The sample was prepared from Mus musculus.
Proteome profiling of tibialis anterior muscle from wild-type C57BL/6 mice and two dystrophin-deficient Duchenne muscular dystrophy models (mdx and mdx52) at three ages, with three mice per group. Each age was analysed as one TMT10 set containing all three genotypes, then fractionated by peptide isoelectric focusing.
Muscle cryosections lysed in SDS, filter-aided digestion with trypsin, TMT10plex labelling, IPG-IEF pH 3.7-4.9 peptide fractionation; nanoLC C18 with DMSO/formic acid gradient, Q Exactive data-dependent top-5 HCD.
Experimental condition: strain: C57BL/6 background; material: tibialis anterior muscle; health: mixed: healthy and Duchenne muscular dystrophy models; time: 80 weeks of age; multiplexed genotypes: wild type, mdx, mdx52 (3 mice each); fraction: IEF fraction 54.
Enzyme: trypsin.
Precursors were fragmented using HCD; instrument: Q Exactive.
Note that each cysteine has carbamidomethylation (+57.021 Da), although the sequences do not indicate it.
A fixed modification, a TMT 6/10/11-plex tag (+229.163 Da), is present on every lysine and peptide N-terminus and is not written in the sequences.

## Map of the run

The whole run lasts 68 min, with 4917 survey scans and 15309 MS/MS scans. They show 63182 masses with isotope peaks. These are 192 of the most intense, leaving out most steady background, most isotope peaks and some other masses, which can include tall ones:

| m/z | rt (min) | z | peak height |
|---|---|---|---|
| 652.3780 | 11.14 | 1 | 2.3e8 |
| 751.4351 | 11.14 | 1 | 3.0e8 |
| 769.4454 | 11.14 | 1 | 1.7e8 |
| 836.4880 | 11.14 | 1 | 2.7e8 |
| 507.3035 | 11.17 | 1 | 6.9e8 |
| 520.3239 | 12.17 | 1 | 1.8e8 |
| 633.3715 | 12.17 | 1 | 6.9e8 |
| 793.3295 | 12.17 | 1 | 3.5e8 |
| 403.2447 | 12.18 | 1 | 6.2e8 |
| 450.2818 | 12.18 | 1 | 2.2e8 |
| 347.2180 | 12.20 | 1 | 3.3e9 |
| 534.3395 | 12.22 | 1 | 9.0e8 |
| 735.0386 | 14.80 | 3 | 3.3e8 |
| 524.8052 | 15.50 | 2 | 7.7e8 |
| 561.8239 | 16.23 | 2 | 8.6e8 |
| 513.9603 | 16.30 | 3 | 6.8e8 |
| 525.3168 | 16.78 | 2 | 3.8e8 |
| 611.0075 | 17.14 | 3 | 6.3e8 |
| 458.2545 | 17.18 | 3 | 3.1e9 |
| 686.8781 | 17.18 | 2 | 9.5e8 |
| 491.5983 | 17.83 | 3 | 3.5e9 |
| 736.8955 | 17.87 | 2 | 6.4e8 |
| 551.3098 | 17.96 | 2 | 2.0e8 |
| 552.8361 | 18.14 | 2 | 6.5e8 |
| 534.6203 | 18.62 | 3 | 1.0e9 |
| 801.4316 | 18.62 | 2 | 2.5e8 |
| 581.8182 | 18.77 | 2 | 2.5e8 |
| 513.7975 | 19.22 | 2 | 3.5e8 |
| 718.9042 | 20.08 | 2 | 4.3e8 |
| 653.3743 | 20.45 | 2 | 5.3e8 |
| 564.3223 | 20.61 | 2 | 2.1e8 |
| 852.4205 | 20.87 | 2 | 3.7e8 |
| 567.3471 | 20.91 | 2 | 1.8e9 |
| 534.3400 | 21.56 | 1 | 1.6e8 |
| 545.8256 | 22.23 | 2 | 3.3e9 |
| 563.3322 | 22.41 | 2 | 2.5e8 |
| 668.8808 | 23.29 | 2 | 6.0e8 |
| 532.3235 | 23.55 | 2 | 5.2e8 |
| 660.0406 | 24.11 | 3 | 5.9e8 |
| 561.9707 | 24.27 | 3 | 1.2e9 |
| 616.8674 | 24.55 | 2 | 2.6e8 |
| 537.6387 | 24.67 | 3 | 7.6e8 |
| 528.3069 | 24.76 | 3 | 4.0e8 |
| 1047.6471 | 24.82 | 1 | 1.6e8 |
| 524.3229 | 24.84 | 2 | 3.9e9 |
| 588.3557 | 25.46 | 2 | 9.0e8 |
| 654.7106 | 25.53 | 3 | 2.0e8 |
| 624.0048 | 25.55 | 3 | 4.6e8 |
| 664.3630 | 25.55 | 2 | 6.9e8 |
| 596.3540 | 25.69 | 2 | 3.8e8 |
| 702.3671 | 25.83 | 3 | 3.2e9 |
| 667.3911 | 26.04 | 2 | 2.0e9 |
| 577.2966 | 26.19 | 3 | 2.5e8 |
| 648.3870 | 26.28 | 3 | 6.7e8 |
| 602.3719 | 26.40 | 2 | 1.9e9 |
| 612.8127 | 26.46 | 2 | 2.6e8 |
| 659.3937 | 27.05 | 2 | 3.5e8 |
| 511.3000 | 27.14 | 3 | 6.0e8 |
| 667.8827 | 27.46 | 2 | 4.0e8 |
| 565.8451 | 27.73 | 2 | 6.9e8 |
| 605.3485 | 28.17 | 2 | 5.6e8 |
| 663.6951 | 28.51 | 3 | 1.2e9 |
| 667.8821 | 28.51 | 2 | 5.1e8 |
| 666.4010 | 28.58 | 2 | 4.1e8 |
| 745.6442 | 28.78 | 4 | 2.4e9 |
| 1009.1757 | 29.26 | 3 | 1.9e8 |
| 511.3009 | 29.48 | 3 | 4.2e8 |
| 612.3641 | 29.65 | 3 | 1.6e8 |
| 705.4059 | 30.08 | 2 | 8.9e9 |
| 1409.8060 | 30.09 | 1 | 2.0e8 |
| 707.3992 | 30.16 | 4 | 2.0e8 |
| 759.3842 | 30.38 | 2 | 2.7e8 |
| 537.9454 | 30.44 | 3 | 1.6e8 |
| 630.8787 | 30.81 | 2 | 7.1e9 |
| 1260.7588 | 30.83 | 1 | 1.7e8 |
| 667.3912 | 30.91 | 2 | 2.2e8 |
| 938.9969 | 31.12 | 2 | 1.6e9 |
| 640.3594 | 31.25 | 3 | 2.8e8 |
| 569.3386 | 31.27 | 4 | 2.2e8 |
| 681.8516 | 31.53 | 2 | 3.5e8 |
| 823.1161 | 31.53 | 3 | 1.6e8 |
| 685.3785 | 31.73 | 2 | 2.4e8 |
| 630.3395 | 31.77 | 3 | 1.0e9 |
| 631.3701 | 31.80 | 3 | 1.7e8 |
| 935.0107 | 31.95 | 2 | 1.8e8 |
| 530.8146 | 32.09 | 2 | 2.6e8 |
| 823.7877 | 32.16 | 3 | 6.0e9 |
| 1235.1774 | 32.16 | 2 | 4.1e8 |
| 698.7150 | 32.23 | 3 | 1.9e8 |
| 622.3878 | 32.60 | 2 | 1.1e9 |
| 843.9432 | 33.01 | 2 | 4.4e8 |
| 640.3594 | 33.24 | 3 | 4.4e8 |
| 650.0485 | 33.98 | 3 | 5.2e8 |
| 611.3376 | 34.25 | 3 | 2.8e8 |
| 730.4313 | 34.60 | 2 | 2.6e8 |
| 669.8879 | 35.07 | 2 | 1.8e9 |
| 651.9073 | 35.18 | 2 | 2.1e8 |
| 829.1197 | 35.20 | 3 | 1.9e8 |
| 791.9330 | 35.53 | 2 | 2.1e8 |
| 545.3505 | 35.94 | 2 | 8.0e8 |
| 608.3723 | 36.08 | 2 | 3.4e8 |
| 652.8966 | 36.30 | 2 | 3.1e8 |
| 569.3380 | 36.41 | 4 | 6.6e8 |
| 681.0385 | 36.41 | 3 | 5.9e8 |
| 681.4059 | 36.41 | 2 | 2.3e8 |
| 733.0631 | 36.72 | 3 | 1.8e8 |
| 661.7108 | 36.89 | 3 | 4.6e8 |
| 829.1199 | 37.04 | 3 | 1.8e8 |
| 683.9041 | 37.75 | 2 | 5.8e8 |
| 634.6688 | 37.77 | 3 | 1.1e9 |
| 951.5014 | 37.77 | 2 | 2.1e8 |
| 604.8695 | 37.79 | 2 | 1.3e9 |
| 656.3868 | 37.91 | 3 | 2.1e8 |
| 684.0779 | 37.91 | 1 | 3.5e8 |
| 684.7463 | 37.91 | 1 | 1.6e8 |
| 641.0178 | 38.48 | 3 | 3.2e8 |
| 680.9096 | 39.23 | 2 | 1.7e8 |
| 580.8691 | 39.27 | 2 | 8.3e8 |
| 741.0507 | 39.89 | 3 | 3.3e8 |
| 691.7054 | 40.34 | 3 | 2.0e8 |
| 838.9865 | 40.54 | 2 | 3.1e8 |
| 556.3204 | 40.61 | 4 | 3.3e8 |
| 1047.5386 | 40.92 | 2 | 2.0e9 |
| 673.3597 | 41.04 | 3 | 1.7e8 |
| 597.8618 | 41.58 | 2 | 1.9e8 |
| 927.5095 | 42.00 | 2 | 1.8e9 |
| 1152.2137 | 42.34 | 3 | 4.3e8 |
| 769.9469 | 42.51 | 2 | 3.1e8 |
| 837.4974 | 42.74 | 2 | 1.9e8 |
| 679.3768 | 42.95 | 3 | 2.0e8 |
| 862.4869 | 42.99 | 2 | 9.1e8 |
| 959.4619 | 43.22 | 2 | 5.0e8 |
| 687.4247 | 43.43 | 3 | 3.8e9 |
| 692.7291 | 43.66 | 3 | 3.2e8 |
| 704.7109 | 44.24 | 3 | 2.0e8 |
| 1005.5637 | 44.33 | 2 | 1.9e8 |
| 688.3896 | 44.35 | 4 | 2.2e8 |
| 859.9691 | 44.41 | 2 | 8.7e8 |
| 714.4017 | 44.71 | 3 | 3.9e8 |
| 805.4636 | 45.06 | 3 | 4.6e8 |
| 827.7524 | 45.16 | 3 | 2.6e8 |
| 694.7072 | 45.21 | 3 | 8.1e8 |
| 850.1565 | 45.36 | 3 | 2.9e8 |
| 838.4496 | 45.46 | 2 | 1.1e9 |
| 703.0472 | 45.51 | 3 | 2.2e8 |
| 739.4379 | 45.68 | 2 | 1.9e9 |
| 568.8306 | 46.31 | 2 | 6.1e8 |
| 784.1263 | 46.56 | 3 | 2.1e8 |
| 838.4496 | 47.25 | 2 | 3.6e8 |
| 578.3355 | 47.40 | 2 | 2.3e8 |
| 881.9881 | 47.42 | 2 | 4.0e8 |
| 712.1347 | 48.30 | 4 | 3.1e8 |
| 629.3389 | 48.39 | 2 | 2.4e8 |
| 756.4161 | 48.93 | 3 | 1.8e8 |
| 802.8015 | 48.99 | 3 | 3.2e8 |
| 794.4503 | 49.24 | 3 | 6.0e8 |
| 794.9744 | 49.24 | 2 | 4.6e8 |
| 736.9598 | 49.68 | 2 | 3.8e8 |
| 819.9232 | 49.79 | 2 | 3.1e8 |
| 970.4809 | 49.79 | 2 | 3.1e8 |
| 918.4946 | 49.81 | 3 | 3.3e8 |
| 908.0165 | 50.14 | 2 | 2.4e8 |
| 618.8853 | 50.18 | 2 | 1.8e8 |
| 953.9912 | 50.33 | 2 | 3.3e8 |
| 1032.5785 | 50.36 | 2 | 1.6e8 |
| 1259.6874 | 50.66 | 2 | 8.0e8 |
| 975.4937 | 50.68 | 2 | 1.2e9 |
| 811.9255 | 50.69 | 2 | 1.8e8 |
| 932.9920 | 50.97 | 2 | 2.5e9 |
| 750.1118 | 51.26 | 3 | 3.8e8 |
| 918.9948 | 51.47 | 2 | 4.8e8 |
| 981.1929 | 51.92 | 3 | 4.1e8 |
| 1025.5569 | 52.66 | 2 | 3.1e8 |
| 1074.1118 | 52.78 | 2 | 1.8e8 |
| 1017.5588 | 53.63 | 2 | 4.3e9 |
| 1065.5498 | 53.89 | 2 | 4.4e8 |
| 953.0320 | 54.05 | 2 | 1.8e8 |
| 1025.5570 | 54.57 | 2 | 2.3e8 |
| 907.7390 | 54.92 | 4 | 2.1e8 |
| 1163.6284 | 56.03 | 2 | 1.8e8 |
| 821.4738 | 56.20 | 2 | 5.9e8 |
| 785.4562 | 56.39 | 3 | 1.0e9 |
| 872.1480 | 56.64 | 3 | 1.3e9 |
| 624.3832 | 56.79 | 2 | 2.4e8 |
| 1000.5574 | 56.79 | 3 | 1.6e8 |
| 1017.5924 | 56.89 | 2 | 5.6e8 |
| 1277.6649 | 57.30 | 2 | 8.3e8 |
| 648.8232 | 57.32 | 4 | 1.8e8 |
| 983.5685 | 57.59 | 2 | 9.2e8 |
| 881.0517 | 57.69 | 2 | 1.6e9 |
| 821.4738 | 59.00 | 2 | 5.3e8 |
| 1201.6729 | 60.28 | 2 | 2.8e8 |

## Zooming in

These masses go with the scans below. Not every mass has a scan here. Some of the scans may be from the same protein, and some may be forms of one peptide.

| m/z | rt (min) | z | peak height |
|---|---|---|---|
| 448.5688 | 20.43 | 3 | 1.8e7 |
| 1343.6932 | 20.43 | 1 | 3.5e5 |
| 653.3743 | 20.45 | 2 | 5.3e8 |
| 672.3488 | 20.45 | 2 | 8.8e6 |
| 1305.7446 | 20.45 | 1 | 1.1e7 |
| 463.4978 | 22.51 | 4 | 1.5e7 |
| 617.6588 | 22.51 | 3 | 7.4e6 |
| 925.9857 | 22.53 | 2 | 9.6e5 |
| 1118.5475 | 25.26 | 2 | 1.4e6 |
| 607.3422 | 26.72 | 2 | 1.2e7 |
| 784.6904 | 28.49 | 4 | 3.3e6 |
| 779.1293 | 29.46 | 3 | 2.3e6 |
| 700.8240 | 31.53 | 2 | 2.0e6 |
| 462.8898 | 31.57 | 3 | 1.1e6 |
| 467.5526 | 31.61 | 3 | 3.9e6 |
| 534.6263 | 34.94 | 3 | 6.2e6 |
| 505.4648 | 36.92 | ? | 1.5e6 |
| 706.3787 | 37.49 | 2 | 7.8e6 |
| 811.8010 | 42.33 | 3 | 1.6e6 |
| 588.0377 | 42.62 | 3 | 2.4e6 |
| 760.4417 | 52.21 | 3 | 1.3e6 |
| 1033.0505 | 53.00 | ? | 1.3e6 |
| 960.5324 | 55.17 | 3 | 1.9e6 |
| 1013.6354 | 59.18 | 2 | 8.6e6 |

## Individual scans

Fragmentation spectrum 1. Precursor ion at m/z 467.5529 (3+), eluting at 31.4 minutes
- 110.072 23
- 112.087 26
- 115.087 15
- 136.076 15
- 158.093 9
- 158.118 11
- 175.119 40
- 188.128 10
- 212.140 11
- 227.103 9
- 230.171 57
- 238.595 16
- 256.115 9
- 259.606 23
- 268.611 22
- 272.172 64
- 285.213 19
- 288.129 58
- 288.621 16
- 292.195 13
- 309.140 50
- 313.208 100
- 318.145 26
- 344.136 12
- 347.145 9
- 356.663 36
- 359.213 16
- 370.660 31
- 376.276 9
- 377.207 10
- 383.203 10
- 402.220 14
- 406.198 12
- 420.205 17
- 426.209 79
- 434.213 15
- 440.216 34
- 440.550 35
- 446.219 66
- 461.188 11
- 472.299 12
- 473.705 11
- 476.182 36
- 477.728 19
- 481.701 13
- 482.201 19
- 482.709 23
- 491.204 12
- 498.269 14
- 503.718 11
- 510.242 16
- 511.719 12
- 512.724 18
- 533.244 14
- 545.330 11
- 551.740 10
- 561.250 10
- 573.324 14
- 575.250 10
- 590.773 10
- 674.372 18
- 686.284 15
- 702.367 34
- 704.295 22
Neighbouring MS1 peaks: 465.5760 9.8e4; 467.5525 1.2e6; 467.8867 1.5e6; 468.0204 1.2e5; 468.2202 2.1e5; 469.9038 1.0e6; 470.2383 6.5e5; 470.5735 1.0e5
Best match: M(ox)PYEVPEPR with a calcium ion in place of two protons (+37.947 Da); the site is not settled (confidence 0.90)
Source protein: Titin (Ttn, A2ASS6)
Ion assignments:
175.119 y1 +R
272.172 y2 +P
268.611 y4^2 +PE(ca)
318.145 y5^2 +V
512.724 y8^2 +PYE
377.207 b1 +M(ox)
158.093 y1-NH3
259.606 y4-H2O^2
309.140 y5-H2O^2
503.718 y8-H2O^2
573.324 b3-CH4SO
702.367 b4-CH4SO
446.219 precursor-CH4SO^3
112.087 immonium R-NH3
136.076 immonium Y
230.171 cleaved tag

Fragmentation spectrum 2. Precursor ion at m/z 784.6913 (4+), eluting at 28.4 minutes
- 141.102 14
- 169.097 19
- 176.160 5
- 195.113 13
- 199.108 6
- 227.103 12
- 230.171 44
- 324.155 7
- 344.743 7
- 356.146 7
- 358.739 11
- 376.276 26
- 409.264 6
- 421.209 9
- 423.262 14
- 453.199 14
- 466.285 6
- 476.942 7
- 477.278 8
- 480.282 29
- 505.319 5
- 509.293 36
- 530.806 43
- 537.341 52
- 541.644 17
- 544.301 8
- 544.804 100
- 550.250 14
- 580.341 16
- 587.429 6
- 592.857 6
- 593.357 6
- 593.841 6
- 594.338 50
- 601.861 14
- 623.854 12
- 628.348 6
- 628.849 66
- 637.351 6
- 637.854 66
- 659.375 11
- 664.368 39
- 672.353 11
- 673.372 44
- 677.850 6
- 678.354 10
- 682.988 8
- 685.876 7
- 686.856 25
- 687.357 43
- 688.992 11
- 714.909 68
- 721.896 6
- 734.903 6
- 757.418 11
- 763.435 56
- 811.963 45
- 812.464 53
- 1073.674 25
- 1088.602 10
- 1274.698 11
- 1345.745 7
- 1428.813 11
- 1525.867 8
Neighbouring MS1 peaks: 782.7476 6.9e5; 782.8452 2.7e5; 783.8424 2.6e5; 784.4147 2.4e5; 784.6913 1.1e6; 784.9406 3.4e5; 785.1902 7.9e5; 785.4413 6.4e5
Best match: KEENEVSAPAPPPEEPNKEK (confidence 0.99)
Source protein: a variant or close relative of Myosin-binding protein C, slow-type (Mybpc1, A0A571BEN1)
Ion assignments:
376.276 y1 +K
505.319 y2 +E
1073.674 y5 +PNK
537.341 y5^2
601.861 y6^2 +E
1428.813 y8 +PE
714.909 y8^2
476.942 y8^3
1525.867 y9 +P
763.435 y9^2
509.293 y9^3
811.963 y10^2 +P
541.644 y10^3
587.429 b1 +K
358.739 b2^2 +E
423.262 b3^2 +E
480.282 b4^2 +N
1088.602 b5 +E
544.804 b5^2
594.338 b6^2 +V
1274.698 b7 +S
637.854 b7^2
1345.745 b8 +A
673.372 b8^2
721.896 b9^2 +P
757.418 b10^2 +A
592.857 y6-H2O^2
628.849 b7-H2O^2
664.368 b8-H2O^2
141.102 internal AP-CO
169.097 internal AP
195.113 internal PP
199.108 internal PE-CO
227.103 internal PE
324.155 internal PPE
356.146 internal PEE
421.209 internal PPPE
453.199 internal PPEE
550.250 internal PPPEE
230.171 cleaved tag
477.278 y8^3+i
593.357 y6-H2O^2+i
812.464 y10^2+i

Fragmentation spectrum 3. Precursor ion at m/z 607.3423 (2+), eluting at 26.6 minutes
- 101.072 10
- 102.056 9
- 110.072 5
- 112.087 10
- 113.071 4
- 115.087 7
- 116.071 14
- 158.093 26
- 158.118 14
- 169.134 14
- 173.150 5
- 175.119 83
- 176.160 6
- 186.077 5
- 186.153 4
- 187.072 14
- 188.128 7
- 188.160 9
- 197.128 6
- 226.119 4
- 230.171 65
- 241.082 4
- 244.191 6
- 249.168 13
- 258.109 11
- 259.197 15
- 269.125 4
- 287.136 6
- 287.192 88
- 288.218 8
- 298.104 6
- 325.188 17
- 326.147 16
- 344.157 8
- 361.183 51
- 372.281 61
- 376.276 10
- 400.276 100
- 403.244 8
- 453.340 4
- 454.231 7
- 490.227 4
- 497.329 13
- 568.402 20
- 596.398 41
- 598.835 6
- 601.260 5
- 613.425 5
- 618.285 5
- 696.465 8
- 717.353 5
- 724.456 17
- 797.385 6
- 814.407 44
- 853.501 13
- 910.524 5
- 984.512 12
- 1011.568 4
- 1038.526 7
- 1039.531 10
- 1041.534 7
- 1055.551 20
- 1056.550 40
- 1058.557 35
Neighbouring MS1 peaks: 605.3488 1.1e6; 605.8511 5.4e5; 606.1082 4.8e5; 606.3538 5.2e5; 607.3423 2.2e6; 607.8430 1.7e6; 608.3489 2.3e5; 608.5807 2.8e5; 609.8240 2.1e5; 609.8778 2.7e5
Best match: GLPVQEGER (confidence 0.99)
Source protein: Myosin-binding protein C, slow-type (Mybpc1, A0A571BEN1)
Ion assignments:
175.119 y1 +R
361.183 y3 +GE
490.227 y4 +E
618.285 y5 +Q
717.353 y6 +V
814.407 y7 +P
287.192 b1 +G
400.276 b2 +L
497.329 b3 +P
596.398 b4 +V
724.456 b5 +Q
853.501 b6 +E
910.524 b7 +G
158.093 y1-NH3
287.136 y2-NH3
344.157 y3-NH3
601.260 y5-NH3
797.385 y7-NH3
259.197 a1
372.281 a2
568.402 a4
696.465 a5
169.134 internal PV-CO
187.072 internal EG
197.128 internal PV
258.109 internal QE
325.188 internal PVQ
454.231 internal PVQE
101.072 immonium Q
102.056 immonium E
112.087 immonium R-NH3
230.171 cleaved tag

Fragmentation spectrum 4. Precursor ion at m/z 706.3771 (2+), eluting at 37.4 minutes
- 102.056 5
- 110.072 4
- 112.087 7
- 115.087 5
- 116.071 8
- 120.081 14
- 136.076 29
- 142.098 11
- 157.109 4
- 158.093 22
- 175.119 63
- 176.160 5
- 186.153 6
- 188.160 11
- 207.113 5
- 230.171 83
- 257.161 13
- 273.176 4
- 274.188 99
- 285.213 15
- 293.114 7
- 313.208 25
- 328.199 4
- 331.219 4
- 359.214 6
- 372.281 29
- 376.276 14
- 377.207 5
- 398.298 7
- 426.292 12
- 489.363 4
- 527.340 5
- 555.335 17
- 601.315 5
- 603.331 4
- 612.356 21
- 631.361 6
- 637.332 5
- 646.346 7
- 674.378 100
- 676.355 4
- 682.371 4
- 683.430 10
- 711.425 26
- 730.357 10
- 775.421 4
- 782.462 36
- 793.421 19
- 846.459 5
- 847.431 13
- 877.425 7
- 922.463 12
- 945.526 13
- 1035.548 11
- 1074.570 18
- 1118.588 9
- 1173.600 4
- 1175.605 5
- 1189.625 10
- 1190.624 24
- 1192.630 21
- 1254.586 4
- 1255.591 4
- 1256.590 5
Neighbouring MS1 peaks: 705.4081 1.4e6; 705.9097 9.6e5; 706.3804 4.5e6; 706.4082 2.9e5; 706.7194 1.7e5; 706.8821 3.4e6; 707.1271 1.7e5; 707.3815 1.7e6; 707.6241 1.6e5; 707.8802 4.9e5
Best match: M(ox)IEGVAYEVR (confidence 0.99)
Source protein: Myosin-binding protein C, slow-type (Mybpc1, A0A571BEN1)
Ion assignments:
175.119 y1 +R
274.188 y2 +V
637.332 y5 +AYE
793.421 y7 +GV
922.463 y8 +E
1035.548 y9 +I
377.207 b1 +M(ox)
676.355 b4 +IEG
775.421 b5 +V
846.459 b6 +A
157.109 y1-H2O
158.093 y1-NH3
257.161 y2-NH3
426.292 b2-CH4SO
555.335 b3-CH4SO
612.356 b4-CH4SO
711.425 b5-CH4SO
782.462 b6-CH4SO
945.526 b7-CH4SO
1074.570 b8-CH4SO
674.378 precursor-CH4SO^2
102.056 immonium E
112.087 immonium R-NH3
136.076 immonium Y
230.171 cleaved tag

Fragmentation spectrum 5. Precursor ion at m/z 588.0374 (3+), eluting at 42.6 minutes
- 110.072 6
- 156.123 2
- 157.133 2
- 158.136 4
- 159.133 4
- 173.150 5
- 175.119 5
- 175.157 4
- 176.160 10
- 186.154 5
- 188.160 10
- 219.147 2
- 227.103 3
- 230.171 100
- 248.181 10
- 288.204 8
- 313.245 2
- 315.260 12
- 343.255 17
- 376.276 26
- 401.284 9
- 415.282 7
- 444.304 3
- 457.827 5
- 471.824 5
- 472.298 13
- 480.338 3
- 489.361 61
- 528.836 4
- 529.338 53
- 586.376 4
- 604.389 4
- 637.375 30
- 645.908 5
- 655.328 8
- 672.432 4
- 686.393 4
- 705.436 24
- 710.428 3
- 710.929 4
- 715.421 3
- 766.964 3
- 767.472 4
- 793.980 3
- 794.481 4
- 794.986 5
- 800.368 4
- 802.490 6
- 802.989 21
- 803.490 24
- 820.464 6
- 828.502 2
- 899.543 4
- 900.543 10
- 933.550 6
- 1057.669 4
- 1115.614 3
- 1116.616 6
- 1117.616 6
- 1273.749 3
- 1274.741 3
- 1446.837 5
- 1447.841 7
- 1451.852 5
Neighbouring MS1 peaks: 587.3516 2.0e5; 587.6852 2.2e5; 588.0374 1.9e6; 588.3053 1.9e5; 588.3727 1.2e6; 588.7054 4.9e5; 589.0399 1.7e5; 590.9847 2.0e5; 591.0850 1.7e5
Best match: LEKLDTDLK (confidence 0.99)
Source protein: COP9 signalosome complex subunit 1 (Gps1, Q99LD4)
Ion assignments:
376.276 y1 +K
489.361 y2 +L
604.389 y3 +D
705.436 y4 +T
820.464 y5 +D
933.550 y6 +L
645.908 y7^2 +K
710.428 y8^2 +E
343.255 b1 +L
472.298 b2 +E
415.282 b3^2 +K
471.824 b4^2 +L
1057.669 b5 +D
529.338 b5^2
1273.749 b7 +TD
637.375 b7^2
586.376 y3-H2O
315.260 a1
444.304 a2
715.421 internal EKLD
230.171 cleaved tag
710.929 y8^2+i

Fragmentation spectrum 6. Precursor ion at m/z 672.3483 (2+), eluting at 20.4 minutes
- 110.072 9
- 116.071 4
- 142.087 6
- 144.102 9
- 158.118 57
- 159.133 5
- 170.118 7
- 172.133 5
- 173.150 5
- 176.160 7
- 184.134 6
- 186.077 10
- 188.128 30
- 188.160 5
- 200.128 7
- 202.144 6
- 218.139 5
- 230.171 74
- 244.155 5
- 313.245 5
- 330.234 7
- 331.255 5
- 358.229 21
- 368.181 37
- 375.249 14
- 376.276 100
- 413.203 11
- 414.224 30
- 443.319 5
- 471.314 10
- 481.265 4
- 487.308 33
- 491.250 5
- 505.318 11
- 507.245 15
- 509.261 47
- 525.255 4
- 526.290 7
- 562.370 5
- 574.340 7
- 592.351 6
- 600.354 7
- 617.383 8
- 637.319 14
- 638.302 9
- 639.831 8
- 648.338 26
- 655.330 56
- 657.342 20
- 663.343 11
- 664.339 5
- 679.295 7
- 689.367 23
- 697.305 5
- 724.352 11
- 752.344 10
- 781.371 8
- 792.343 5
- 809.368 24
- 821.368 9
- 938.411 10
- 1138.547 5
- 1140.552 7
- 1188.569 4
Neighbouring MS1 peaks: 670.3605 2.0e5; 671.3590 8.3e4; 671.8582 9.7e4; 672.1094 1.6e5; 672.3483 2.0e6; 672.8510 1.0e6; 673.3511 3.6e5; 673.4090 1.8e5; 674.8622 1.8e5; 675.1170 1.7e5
Best match: QLENSEK with a calcium ion in place of two protons (+37.947 Da) (unlocalised) (confidence 0.90)
Source protein: Titin (Ttn, A2ASS6)
Ion assignments:
376.276 y1 +K
505.318 y2 +E
592.351 y3 +S
358.229 b1 +Q
471.314 b2 +L
638.302 b3 +E(ca)
752.344 b4 +N
487.308 y2-H2O
574.340 y3-H2O
689.367 y4-NH3
821.368 b5-H2O
330.234 a1
443.319 a2
724.352 a4
663.343 precursor-H2O^2
230.171 cleaved tag

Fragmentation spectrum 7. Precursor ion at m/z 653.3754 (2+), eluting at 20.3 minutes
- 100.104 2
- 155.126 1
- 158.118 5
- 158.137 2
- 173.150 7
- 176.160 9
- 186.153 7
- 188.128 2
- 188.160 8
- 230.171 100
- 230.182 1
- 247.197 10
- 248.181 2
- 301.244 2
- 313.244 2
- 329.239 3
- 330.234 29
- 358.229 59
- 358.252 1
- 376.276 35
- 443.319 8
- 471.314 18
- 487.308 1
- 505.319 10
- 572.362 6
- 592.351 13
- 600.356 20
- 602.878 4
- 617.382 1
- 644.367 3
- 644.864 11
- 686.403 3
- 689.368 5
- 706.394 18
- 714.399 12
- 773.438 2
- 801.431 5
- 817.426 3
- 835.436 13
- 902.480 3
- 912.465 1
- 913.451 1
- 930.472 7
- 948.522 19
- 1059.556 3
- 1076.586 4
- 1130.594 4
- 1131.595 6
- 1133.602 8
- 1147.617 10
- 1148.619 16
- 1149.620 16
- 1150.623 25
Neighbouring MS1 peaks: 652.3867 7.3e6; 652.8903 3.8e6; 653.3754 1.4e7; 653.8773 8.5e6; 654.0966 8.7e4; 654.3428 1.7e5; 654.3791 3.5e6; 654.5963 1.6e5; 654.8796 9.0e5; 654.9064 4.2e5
Relative to scan 6, this peptide measures about 37.95 Da lighter. Shared peaks include scan 6's b1, b2, y1, y2 and y3. Shifted by that mass: scan 6's b3 to 600.356, b4 to 714.399.
Best match: QLENSEK (confidence 0.99)
Source protein: Titin (Ttn, A2ASS6)
Ion assignments:
376.276 y1 +K
505.319 y2 +E
592.351 y3 +S
706.394 y4 +N
835.436 y5 +E
948.522 y6 +L
358.229 b1 +Q
471.314 b2 +L
600.356 b3 +E
714.399 b4 +N
801.431 b5 +S
930.472 b6 +E
487.308 y2-H2O
689.368 y4-NH3
817.426 y5-H2O
912.465 b6-H2O
913.451 b6-NH3
330.234 a1
443.319 a2
572.362 a3
686.403 a4
773.438 a5
902.480 a6
644.367 precursor-H2O^2
644.864 precursor-NH3^2
230.171 cleaved tag

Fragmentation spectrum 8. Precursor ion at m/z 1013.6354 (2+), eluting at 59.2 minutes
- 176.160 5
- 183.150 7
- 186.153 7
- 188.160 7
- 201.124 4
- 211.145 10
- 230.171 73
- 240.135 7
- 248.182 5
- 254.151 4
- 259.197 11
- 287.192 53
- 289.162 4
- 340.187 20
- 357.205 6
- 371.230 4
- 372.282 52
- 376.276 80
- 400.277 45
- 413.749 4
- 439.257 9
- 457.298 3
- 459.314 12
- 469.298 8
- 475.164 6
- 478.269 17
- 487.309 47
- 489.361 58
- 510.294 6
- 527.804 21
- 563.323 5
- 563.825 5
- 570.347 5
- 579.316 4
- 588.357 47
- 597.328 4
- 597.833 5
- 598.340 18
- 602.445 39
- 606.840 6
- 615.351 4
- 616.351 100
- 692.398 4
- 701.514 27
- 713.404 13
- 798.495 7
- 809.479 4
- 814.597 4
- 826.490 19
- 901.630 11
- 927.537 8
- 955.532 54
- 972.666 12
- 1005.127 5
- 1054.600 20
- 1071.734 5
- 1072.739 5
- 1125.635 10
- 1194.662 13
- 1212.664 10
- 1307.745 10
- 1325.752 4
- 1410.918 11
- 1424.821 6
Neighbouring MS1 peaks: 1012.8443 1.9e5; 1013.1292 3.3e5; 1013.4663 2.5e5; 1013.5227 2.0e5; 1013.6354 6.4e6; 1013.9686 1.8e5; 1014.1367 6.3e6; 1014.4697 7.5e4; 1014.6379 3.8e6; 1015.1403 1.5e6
Best match: GISEPLEVASIVIIK (confidence 0.99)
Source protein: Titin (Ttn, A2ASS6)
Ion assignments:
376.276 y1 +K
489.361 y2 +I
602.445 y3 +I
701.514 y4 +V
814.597 y5 +I
901.630 y6 +S
972.666 y7 +A
1071.734 y8 +V
1410.918 y11 +PLE
287.192 b1 +G
400.277 b2 +I
487.309 b3 +S
616.351 b4 +E
713.404 b5 +P
826.490 b6 +L
955.532 b7 +E
1054.600 b8 +V
1125.635 b9 +A
1212.664 b10 +S
1325.752 b11 +I
1424.821 b12 +V
469.298 b3-H2O
598.340 b4-H2O
1194.662 b10-H2O
1307.745 b11-H2O
259.197 a1
372.282 a2
459.314 a3
588.357 a4
798.495 a6
927.537 a7
1005.127 precursor-NH3^2
183.150 internal PL-CO
201.124 internal IS
211.145 internal PL
340.187 internal EPL
371.230 internal VASI
439.257 internal PLEV
510.294 internal PLEVA
597.328 internal PLEVAS
230.171 cleaved tag
1072.739 y8+i

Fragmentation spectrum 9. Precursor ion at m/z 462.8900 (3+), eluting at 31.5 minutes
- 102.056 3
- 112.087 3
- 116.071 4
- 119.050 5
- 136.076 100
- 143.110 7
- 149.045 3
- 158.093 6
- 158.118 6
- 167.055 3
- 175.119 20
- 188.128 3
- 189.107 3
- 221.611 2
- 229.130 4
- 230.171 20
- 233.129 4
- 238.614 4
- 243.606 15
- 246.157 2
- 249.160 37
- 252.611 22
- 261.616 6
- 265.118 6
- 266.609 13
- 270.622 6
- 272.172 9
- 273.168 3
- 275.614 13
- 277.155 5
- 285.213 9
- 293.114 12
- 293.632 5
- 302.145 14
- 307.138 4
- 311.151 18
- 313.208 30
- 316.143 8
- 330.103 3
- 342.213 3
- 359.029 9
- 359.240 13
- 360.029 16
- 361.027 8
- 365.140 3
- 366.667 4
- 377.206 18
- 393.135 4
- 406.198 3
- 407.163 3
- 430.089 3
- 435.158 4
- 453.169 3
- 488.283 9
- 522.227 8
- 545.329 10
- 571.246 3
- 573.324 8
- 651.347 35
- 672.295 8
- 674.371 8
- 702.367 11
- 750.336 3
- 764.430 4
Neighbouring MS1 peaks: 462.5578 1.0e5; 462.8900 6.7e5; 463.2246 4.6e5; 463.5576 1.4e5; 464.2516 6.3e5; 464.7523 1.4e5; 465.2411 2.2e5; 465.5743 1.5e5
Against scan 1, this peptide measures about 13.99 Da lighter. The peaks in common include that scan's b1, y1 and y2. Shifted by that mass, divided by the ion's charge: that scan's y4^2 to 261.616, y5^2 to 311.151.
Best match: M(ox)PYEVPEPR, carrying an aluminium ion in place of three protons (+23.958 Da) at an undetermined site (confidence 0.90)
Source protein: Titin (Ttn, A2ASS6)
Ion assignments:
175.119 y1 +R
272.172 y2 +P
522.227 y4 +PE(al)
261.616 y4^2
311.151 y5^2 +V
750.336 y6 +E
377.206 b1 +M(ox)
158.093 y1-NH3
407.163 y3-H2O
252.611 y4-H2O^2
302.145 y5-H2O^2
366.667 y6-H2O^2
573.324 b3-CH4SO
702.367 b4-CH4SO
102.056 immonium E
112.087 immonium R-NH3
136.076 immonium Y
230.171 cleaved tag

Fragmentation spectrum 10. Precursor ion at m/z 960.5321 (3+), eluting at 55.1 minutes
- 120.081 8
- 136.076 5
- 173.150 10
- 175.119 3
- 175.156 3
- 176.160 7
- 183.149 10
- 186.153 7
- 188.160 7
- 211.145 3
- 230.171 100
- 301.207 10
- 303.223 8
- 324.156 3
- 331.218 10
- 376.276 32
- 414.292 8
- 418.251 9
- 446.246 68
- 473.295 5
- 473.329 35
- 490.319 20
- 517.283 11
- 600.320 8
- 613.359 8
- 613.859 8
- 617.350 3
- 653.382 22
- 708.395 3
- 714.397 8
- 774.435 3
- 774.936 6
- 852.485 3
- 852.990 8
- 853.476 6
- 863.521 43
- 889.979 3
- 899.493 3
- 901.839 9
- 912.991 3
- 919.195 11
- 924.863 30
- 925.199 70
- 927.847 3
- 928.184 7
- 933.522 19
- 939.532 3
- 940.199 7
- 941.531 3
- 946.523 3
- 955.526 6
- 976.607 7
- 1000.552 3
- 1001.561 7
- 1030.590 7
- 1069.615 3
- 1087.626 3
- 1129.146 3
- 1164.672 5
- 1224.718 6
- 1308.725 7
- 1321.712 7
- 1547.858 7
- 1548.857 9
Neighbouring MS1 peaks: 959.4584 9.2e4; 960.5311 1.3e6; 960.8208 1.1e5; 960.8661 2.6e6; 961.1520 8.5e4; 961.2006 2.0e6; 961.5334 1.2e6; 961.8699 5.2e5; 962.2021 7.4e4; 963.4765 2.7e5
Best match: TDAM(ox)R(cit)LLERPPEFTLPLYNK (confidence 0.25); alternatively TDAM(ox)RLLER(cit)PPEFTLPLYNK (confidence 0.25); alternatively TDAM(ox)RLLERPPEFTLPLYNK via the M+1 peak (confidence 0.10)
Source protein: Titin (Ttn, A2ASS6), if the peptide is right
Ion assignments, assuming the first:
376.276 y1 +K
490.319 y2 +N
653.382 y3 +Y
863.521 y5 +PL
976.607 y6 +L
1224.718 y8 +FT
1547.858 y11 +PPE
774.435 y11^2
852.485 y12^2 +R
331.218 b1 +T
446.246 b2 +D
517.283 b3 +A
473.295 y2-NH3
600.320 b4-CH4SO
303.223 a1
418.251 a2
324.156 internal PPE
120.081 immonium F
136.076 immonium Y
230.171 cleaved tag
1548.857 y11+i

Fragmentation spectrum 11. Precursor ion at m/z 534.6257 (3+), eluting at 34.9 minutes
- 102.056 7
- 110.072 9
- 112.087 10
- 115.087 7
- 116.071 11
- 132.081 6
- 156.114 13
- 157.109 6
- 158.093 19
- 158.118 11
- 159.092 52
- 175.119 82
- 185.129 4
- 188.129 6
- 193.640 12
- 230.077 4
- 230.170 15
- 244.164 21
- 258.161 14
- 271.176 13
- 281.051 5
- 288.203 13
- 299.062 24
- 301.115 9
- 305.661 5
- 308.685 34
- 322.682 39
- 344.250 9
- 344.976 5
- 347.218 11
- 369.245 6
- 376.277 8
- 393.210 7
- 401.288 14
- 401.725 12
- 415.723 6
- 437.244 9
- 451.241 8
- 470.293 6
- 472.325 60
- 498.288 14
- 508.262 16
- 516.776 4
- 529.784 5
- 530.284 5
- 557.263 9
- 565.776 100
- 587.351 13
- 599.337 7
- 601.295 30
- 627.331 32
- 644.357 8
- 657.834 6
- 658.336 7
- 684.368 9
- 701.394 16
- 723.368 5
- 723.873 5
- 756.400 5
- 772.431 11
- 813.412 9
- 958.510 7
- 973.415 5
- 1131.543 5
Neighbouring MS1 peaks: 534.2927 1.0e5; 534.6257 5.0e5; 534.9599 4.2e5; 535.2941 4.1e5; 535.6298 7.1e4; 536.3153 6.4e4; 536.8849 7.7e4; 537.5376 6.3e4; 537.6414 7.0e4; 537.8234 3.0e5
Best match: REEWANDALLR (confidence 0.99)
Source protein: Ecto-ADP-ribosyltransferase 3 (Art3, Q8R2G4)
Ion assignments:
175.119 y1 +R
288.203 y2 +L
401.288 y3 +L
472.325 y4 +A
587.351 y5 +D
701.394 y6 +N
772.431 y7 +A
958.510 y8 +W
193.640 b1^2 +R
258.161 b2^2 +E
644.357 b3 +E
322.682 b3^2
415.723 b4^2 +W
451.241 b5^2 +A
508.262 b6^2 +N
565.776 b7^2 +D
601.295 b8^2 +A
657.834 b9^2 +L
157.109 y1-H2O
158.093 y1-NH3
271.176 y2-NH3
684.368 y6-NH3
498.288 b2-NH3
627.331 b3-NH3
813.412 b4-NH3
557.263 b7-NH3^2
185.129 internal AL
230.077 internal ND
301.115 internal AND
102.056 immonium E
112.087 immonium R-NH3
159.092 immonium W
230.170 cleaved tag
658.336 b9^2+i

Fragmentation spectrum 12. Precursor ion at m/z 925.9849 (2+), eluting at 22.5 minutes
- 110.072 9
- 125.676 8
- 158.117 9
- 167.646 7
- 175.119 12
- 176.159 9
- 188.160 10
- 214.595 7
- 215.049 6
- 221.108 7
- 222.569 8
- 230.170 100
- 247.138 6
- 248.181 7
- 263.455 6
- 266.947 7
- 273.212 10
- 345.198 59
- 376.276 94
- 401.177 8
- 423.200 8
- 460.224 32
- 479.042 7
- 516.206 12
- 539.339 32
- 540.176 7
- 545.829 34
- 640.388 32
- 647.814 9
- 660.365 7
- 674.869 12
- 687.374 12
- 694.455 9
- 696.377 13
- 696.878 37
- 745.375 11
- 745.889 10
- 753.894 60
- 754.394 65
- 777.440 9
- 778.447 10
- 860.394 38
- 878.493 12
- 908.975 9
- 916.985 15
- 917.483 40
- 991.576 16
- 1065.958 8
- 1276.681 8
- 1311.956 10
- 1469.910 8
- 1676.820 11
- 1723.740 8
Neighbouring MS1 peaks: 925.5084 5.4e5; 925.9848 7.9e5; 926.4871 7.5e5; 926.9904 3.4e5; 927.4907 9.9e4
Best match: DDREDITHTYK (confidence 0.99)
Source protein: Protein-glutamine gamma-glutamyltransferase 2 (Tgm2, P21981)
Ion assignments:
376.276 y1 +K
539.339 y2 +Y
640.388 y3 +T
777.440 y4 +H
878.493 y5 +T
991.576 y6 +I
696.377 y9^2 +RED
753.894 y10^2 +D
345.198 b1 +D
460.224 b2 +D
745.375 b4 +RE
860.394 b5 +D
687.374 y9-H2O^2
647.814 b9-H2O^2
916.985 precursor-H2O^2
401.177 internal DRE
516.206 internal DRED
110.072 immonium H
230.170 cleaved tag
754.394 y10^2+i

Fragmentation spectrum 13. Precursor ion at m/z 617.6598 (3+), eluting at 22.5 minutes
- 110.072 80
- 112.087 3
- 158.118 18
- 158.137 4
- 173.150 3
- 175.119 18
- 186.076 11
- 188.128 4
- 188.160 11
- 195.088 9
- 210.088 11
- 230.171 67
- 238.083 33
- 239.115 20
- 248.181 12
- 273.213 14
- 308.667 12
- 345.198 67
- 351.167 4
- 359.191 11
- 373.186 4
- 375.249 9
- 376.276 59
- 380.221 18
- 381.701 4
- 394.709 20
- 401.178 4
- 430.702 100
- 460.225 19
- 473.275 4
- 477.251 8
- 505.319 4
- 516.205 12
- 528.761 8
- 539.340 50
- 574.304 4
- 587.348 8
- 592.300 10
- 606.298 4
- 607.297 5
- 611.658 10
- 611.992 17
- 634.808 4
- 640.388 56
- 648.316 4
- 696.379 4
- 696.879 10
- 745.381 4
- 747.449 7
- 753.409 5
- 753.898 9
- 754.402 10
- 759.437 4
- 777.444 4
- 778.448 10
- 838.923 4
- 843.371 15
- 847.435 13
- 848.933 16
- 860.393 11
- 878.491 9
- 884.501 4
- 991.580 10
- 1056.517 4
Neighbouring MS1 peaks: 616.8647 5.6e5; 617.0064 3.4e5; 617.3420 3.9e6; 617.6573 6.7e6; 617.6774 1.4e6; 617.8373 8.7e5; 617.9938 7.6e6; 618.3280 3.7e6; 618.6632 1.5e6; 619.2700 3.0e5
The same neutral mass as scan 12, at another charge and at about the same time. The peaks in common include scan 12's y1, y2, y3, y4, y5, y6, y9^2 and y10^2.
Best match: DDREDITHTYK (confidence 0.99)
Source protein: Protein-glutamine gamma-glutamyltransferase 2 (Tgm2, P21981)
Ion assignments:
376.276 y1 +K
539.340 y2 +Y
640.388 y3 +T
777.444 y4 +H
878.491 y5 +T
991.580 y6 +I
696.379 y9^2 +RED
753.898 y10^2 +D
345.198 b1 +D
460.225 b2 +D
308.667 b3^2 +R
373.186 b4^2 +E
860.393 b5 +D
430.702 b5^2
606.298 b8^2 +ITH
759.437 y4-H2O
380.221 y4-H2O^2
843.371 b5-NH3
1056.517 b7-H2O
528.761 b7-H2O^2
611.658 precursor-H2O^3
239.115 internal TH
401.178 internal DRE
516.205 internal DRED
110.072 immonium H
112.087 immonium R-NH3
230.171 cleaved tag
611.992 precursor-H2O^3+i
754.402 y10^2+i

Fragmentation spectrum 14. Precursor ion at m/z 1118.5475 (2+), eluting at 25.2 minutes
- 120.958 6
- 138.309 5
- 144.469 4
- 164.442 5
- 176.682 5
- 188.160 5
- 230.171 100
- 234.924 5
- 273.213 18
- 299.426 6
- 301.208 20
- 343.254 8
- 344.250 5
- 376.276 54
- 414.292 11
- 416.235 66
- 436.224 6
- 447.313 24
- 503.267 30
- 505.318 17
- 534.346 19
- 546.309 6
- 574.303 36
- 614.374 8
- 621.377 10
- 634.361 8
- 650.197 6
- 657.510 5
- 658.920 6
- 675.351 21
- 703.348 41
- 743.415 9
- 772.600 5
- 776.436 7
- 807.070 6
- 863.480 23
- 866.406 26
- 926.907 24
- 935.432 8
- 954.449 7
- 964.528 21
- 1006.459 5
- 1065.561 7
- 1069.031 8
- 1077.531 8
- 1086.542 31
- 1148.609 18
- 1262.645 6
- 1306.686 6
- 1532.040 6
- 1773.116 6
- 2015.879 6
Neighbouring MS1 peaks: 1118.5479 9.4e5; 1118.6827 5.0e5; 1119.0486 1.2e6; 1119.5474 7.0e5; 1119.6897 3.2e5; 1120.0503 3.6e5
Best match: ADSAEYSAM(ox)TTGGQSSAK (confidence 0.99)
Source protein: Myosin-binding protein C, slow-type (Mybpc1, A0A571BEN1)
Ion assignments:
376.276 y1 +K
447.313 y2 +A
534.346 y3 +S
621.377 y4 +S
863.480 y7 +GGQ
964.528 y8 +T
301.208 b1 +A
416.235 b2 +D
503.267 b3 +S
574.303 b4 +A
703.348 b5 +E
866.406 b6 +Y
1148.609 y10-CH4SO
1306.686 y12-CH4SO
935.432 b7-H2O
273.213 a1
546.309 a4
675.351 a5
1086.542 precursor-CH4SO^2
230.171 cleaved tag

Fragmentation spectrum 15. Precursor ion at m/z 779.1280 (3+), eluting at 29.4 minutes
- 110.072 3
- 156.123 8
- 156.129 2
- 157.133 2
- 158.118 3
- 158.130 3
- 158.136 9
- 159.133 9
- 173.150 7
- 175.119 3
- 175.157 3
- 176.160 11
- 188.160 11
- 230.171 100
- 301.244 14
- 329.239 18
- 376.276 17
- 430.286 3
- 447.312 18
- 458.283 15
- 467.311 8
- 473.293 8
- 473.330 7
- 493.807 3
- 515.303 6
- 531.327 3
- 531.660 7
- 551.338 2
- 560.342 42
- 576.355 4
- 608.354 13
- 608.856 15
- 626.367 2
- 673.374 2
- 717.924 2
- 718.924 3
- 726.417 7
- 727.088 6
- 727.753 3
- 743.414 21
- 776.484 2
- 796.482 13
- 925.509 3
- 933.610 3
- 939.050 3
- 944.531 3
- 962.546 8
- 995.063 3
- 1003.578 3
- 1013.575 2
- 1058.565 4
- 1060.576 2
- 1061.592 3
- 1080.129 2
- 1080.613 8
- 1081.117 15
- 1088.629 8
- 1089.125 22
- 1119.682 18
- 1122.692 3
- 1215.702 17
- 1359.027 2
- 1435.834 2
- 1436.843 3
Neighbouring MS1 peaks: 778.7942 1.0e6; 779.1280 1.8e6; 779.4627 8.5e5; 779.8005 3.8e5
Best match: VEGLDKDGEKEAK via the M+1 peak (confidence 0.99)
Source protein: Alpha-2-macroglobulin receptor-associated protein (Lrpap1, P55302)
Ion assignments:
376.276 y1 +K
447.312 y2 +A
576.355 y3 +E
933.610 y4 +K
467.311 y4^2
1119.682 y6 +GE
560.342 y6^2
796.482 y8^2 +KD
939.050 y11^2 +GLD
626.367 y11^3
1003.578 y12^2 +E
329.239 b1 +V
458.283 b2 +E
515.303 b3 +G
743.414 b5 +LD
1215.702 b7 +KD
608.354 b7^2
944.531 b11^2
551.338 y6-H2O^2
608.856 y7-H2O^2
995.063 y12-NH3^2
301.244 a1
430.286 a2
473.293 internal DK
673.374 internal GEKE
230.171 cleaved tag

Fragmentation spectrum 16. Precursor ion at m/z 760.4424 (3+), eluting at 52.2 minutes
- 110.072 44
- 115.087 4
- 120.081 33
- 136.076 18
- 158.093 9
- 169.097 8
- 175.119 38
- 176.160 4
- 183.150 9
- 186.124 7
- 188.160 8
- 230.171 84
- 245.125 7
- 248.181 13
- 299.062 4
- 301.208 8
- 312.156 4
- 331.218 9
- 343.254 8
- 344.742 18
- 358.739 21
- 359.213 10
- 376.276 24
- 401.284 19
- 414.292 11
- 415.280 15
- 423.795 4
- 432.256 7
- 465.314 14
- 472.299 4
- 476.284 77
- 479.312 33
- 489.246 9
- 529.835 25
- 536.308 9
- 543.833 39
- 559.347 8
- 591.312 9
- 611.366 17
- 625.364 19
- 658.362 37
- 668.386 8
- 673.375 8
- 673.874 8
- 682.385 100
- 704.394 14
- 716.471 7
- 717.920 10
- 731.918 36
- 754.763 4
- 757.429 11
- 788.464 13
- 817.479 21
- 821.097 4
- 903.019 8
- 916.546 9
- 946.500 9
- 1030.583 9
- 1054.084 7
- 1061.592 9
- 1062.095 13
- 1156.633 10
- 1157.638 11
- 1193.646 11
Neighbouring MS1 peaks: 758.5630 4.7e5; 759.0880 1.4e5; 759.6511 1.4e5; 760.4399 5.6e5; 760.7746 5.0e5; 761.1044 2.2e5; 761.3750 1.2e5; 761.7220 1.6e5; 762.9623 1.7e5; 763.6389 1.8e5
Best match: EKIQEYNVLLDTLSR (confidence 0.99)
Source protein: Alpha-2-macroglobulin receptor-associated protein (Lrpap1, P55302)
Ion assignments:
175.119 y1 +R
476.284 y4 +TLS
591.312 y5 +D
704.394 y6 +L
817.479 y7 +L
916.546 y8 +V
1030.583 y9 +N
1193.646 y10 +Y
359.213 b1 +E
716.471 b2 +K
358.739 b2^2
415.280 b3^2 +I
479.312 b4^2 +Q
543.833 b5^2 +E
625.364 b6^2 +Y
682.385 b7^2 +N
731.918 b8^2 +V
788.464 b9^2 +L
158.093 y1-NH3
245.125 y2-NH3
673.375 b7-H2O^2
673.874 b7-NH3^2
331.218 a1
754.763 precursor-NH3^3
136.076 immonium Y
230.171 cleaved tag

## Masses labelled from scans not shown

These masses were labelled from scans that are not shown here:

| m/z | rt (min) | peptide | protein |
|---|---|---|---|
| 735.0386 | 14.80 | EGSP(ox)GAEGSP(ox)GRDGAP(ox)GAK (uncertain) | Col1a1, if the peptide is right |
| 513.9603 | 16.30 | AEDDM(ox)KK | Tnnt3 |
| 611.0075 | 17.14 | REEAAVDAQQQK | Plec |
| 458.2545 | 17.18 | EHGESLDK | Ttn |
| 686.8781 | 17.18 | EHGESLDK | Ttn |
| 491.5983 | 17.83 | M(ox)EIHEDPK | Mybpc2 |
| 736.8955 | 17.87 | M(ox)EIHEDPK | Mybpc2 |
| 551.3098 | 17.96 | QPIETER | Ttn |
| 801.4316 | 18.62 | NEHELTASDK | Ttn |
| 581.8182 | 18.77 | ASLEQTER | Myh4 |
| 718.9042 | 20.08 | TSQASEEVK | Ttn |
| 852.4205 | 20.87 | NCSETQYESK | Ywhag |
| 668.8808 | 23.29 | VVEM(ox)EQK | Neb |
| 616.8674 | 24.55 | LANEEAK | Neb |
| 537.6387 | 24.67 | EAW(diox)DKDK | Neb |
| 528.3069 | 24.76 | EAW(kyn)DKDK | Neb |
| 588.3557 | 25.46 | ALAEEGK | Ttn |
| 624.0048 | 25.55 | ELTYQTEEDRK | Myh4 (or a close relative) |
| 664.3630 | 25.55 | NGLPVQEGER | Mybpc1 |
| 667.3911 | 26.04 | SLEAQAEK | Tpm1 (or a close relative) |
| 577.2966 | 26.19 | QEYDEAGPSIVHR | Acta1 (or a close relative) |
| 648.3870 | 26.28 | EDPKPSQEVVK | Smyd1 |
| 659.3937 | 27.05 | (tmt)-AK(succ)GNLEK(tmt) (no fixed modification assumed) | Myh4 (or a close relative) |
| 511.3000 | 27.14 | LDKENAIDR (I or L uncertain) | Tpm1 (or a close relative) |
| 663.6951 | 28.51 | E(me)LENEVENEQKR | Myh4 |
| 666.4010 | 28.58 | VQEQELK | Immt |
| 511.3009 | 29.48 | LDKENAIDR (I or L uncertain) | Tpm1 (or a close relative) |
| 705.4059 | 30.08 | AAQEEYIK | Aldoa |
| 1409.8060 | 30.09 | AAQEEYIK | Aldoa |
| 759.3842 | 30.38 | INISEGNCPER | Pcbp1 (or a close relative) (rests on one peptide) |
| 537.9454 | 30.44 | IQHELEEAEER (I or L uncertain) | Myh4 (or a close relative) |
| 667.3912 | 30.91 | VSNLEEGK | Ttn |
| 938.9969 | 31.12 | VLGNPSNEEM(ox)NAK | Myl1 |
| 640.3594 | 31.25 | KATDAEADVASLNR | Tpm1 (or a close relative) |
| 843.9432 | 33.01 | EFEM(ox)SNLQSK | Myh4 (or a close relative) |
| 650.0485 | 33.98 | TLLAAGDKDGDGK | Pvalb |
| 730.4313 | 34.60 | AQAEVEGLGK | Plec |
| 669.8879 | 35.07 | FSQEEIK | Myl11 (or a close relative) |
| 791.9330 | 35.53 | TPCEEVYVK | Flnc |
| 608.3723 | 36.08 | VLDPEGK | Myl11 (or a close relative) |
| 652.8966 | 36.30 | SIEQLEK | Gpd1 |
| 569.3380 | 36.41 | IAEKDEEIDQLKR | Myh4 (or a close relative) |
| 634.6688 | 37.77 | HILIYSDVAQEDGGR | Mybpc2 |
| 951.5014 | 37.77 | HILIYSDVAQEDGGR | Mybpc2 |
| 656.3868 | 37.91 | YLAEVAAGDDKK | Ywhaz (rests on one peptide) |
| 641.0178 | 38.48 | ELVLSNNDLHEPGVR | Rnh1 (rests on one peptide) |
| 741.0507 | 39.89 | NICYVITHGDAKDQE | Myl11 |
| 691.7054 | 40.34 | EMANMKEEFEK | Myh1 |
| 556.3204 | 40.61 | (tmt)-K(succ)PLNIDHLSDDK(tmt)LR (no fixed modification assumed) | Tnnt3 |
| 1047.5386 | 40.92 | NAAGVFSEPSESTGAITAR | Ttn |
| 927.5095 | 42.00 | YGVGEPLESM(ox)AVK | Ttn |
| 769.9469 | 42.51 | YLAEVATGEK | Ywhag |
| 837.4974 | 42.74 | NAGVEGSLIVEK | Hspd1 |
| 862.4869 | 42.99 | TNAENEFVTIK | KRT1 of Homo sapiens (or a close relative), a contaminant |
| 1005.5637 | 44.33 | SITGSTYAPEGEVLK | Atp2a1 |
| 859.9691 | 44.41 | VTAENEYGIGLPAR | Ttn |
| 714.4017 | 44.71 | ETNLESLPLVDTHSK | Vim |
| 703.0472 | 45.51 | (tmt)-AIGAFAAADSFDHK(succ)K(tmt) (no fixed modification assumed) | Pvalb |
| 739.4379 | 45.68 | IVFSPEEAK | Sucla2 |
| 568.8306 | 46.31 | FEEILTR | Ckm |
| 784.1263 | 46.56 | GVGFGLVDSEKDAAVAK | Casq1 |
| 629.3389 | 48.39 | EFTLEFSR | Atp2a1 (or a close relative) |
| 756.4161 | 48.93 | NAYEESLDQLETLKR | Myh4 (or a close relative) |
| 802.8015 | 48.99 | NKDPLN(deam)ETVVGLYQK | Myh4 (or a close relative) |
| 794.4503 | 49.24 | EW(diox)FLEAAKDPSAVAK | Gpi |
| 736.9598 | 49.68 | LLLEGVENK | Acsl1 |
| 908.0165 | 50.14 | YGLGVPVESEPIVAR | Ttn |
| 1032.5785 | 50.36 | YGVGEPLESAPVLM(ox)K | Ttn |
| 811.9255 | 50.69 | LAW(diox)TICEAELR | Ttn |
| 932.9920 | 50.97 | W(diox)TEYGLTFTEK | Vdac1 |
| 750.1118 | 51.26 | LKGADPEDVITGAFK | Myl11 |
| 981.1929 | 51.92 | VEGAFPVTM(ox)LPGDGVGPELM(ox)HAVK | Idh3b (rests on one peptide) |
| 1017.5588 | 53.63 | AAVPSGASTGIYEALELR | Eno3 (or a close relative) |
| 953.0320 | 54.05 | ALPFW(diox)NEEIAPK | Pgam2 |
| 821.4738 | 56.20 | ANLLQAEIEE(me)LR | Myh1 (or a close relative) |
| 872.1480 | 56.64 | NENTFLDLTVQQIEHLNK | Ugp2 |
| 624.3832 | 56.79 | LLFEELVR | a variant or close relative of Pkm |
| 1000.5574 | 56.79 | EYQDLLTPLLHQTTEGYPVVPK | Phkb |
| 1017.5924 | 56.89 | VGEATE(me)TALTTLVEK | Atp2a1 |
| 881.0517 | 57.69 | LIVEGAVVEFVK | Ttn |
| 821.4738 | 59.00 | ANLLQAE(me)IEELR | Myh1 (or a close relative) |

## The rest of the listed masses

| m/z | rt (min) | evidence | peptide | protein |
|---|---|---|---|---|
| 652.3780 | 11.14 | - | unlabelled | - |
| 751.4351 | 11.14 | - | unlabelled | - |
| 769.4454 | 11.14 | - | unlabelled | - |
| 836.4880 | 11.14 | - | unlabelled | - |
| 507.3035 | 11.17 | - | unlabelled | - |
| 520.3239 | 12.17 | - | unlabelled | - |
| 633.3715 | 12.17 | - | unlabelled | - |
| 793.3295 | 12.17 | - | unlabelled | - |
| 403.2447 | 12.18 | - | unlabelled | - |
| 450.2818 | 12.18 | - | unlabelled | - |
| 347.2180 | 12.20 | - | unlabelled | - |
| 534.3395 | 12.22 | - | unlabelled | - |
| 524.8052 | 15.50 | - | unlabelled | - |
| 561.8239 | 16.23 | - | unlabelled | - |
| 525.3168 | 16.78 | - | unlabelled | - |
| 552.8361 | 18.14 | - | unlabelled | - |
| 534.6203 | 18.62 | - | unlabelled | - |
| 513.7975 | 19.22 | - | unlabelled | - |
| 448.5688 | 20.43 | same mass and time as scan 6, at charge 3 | QLENSEK, carrying a calcium ion in place of two protons (+37.947 Da) at an undetermined site | Ttn |
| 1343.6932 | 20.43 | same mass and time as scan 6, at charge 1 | QLENSEK and a calcium ion in place of two protons (+37.947 Da), position not fixed by the fragments | Ttn |
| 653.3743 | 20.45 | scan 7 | QLENSEK | Ttn |
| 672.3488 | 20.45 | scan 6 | QLENSEK + a calcium ion in place of two protons (+37.947 Da) (site open) | Ttn |
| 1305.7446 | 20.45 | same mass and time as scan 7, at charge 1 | QLENSEK | Ttn |
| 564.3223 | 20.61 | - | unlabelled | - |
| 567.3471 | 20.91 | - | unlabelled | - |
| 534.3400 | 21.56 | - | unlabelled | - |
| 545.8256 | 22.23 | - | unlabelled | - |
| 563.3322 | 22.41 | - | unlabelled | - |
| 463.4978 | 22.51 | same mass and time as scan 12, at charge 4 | DDREDITHTYK | Tgm2 |
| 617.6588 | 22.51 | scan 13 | DDREDITHTYK | Tgm2 |
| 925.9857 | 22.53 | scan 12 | DDREDITHTYK | Tgm2 |
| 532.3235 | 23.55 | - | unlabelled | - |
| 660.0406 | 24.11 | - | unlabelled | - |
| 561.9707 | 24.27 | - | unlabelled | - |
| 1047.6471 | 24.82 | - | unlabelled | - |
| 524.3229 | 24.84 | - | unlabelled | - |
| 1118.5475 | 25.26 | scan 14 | ADSAEYSAM(ox)TTGGQSSAK | Mybpc1 |
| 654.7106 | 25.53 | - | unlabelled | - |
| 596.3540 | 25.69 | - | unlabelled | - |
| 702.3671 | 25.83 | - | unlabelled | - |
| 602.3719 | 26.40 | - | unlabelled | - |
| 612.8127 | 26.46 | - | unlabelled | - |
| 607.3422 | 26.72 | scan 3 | GLPVQEGER | Mybpc1 |
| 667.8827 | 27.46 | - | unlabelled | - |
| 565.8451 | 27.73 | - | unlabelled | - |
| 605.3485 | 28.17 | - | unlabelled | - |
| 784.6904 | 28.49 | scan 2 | KEENEVSAPAPPPEEPNKEK | a variant or close relative of Mybpc1 |
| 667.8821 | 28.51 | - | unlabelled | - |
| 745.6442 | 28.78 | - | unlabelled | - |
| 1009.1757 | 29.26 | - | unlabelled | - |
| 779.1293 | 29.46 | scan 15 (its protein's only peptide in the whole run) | VEGLDKDGEKEAK via the M+1 peak | Lrpap1 (rests on one peptide) |
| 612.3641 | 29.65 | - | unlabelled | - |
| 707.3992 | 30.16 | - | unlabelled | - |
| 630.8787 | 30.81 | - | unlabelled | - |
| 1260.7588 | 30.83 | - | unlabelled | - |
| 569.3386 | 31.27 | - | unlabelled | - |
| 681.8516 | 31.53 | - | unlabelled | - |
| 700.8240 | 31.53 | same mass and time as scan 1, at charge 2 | M(ox)PYEVPEPR plus a calcium ion in place of two protons (+37.947 Da), site not determined | Ttn |
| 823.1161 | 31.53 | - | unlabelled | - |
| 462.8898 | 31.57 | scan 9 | M(ox)PYEVPEPR, carrying an aluminium ion in place of three protons (+23.958 Da) at an undetermined site | Ttn |
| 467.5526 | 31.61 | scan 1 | M(ox)PYEVPEPR with a calcium ion in place of two protons (+37.947 Da) (unlocalised) | Ttn |
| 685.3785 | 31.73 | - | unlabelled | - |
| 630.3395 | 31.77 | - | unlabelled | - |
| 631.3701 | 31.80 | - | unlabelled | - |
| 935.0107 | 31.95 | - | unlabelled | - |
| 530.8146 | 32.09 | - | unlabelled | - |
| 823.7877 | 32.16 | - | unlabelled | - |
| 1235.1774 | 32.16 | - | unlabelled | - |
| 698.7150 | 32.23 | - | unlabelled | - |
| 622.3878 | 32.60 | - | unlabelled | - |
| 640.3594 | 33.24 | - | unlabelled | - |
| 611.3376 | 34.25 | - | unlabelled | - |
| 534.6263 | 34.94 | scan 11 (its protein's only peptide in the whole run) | REEWANDALLR | Art3 (rests on one peptide) |
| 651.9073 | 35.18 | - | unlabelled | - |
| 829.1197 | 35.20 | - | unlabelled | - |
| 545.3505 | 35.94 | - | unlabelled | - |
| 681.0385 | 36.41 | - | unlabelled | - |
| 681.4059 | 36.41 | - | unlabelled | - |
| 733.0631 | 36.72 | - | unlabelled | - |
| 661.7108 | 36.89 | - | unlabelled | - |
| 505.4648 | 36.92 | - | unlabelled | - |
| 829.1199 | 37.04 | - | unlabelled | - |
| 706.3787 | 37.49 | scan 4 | M(ox)IEGVAYEVR | Mybpc1 |
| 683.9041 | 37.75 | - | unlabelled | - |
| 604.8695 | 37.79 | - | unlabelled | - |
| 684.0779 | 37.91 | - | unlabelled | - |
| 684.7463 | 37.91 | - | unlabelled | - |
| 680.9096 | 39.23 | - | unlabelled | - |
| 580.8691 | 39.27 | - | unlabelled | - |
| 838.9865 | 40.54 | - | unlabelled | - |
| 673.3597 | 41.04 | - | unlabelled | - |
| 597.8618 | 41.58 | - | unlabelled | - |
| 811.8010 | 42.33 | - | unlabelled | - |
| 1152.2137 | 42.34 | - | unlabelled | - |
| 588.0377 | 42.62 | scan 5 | LEKLDTDLK | Gps1 |
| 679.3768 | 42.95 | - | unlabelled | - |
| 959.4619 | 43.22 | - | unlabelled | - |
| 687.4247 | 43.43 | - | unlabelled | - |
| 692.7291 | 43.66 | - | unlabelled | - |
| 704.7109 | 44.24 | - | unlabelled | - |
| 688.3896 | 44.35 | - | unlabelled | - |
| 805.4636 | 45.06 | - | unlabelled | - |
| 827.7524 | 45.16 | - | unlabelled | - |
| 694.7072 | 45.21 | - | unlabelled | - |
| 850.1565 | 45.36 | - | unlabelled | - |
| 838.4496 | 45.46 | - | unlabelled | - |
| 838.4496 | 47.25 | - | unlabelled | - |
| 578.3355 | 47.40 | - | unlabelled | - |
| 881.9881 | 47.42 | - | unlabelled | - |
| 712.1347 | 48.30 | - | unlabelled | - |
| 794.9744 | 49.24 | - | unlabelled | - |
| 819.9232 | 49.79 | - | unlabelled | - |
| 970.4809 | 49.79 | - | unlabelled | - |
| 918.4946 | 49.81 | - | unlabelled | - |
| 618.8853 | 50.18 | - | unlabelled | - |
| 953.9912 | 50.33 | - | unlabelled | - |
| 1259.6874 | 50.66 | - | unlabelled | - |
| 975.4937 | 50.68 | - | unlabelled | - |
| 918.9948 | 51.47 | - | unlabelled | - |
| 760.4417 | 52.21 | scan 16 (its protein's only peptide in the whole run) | EKIQEYNVLLDTLSR | Lrpap1 (rests on one peptide) |
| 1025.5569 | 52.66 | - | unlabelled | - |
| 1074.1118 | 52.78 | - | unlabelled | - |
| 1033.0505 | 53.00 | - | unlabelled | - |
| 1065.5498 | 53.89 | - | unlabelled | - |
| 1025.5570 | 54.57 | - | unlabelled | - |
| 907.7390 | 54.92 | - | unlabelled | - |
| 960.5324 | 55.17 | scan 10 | TDAM(ox)R(cit)LLERPPEFTLPLYNK (only a guess) | Ttn, if the peptide is right |
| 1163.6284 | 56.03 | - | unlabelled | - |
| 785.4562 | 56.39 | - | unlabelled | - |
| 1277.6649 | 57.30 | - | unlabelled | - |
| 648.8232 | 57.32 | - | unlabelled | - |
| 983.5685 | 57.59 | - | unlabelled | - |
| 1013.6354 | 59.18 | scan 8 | GISEPLEVASIVIIK | Ttn |
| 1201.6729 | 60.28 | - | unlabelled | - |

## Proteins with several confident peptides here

- Scans 1, 6, 7, 8 and 9: 3 peptides of Titin (Ttn, A2ASS6). These scans cover residues 32594-32608, 33397-33403 and 33758-33766 of its 35213 residues. Scan 10 may belong here too.
- Scans 2, 3, 4 and 14: 4 peptides of Myosin-binding protein C, slow-type (Mybpc1, A0A571BEN1) or of its close relatives.
- Scans 15 and 16: 2 peptides of Alpha-2-macroglobulin receptor-associated protein (Lrpap1, P55302). These scans cover residues 101-113 and 184-198 of its 360 residues.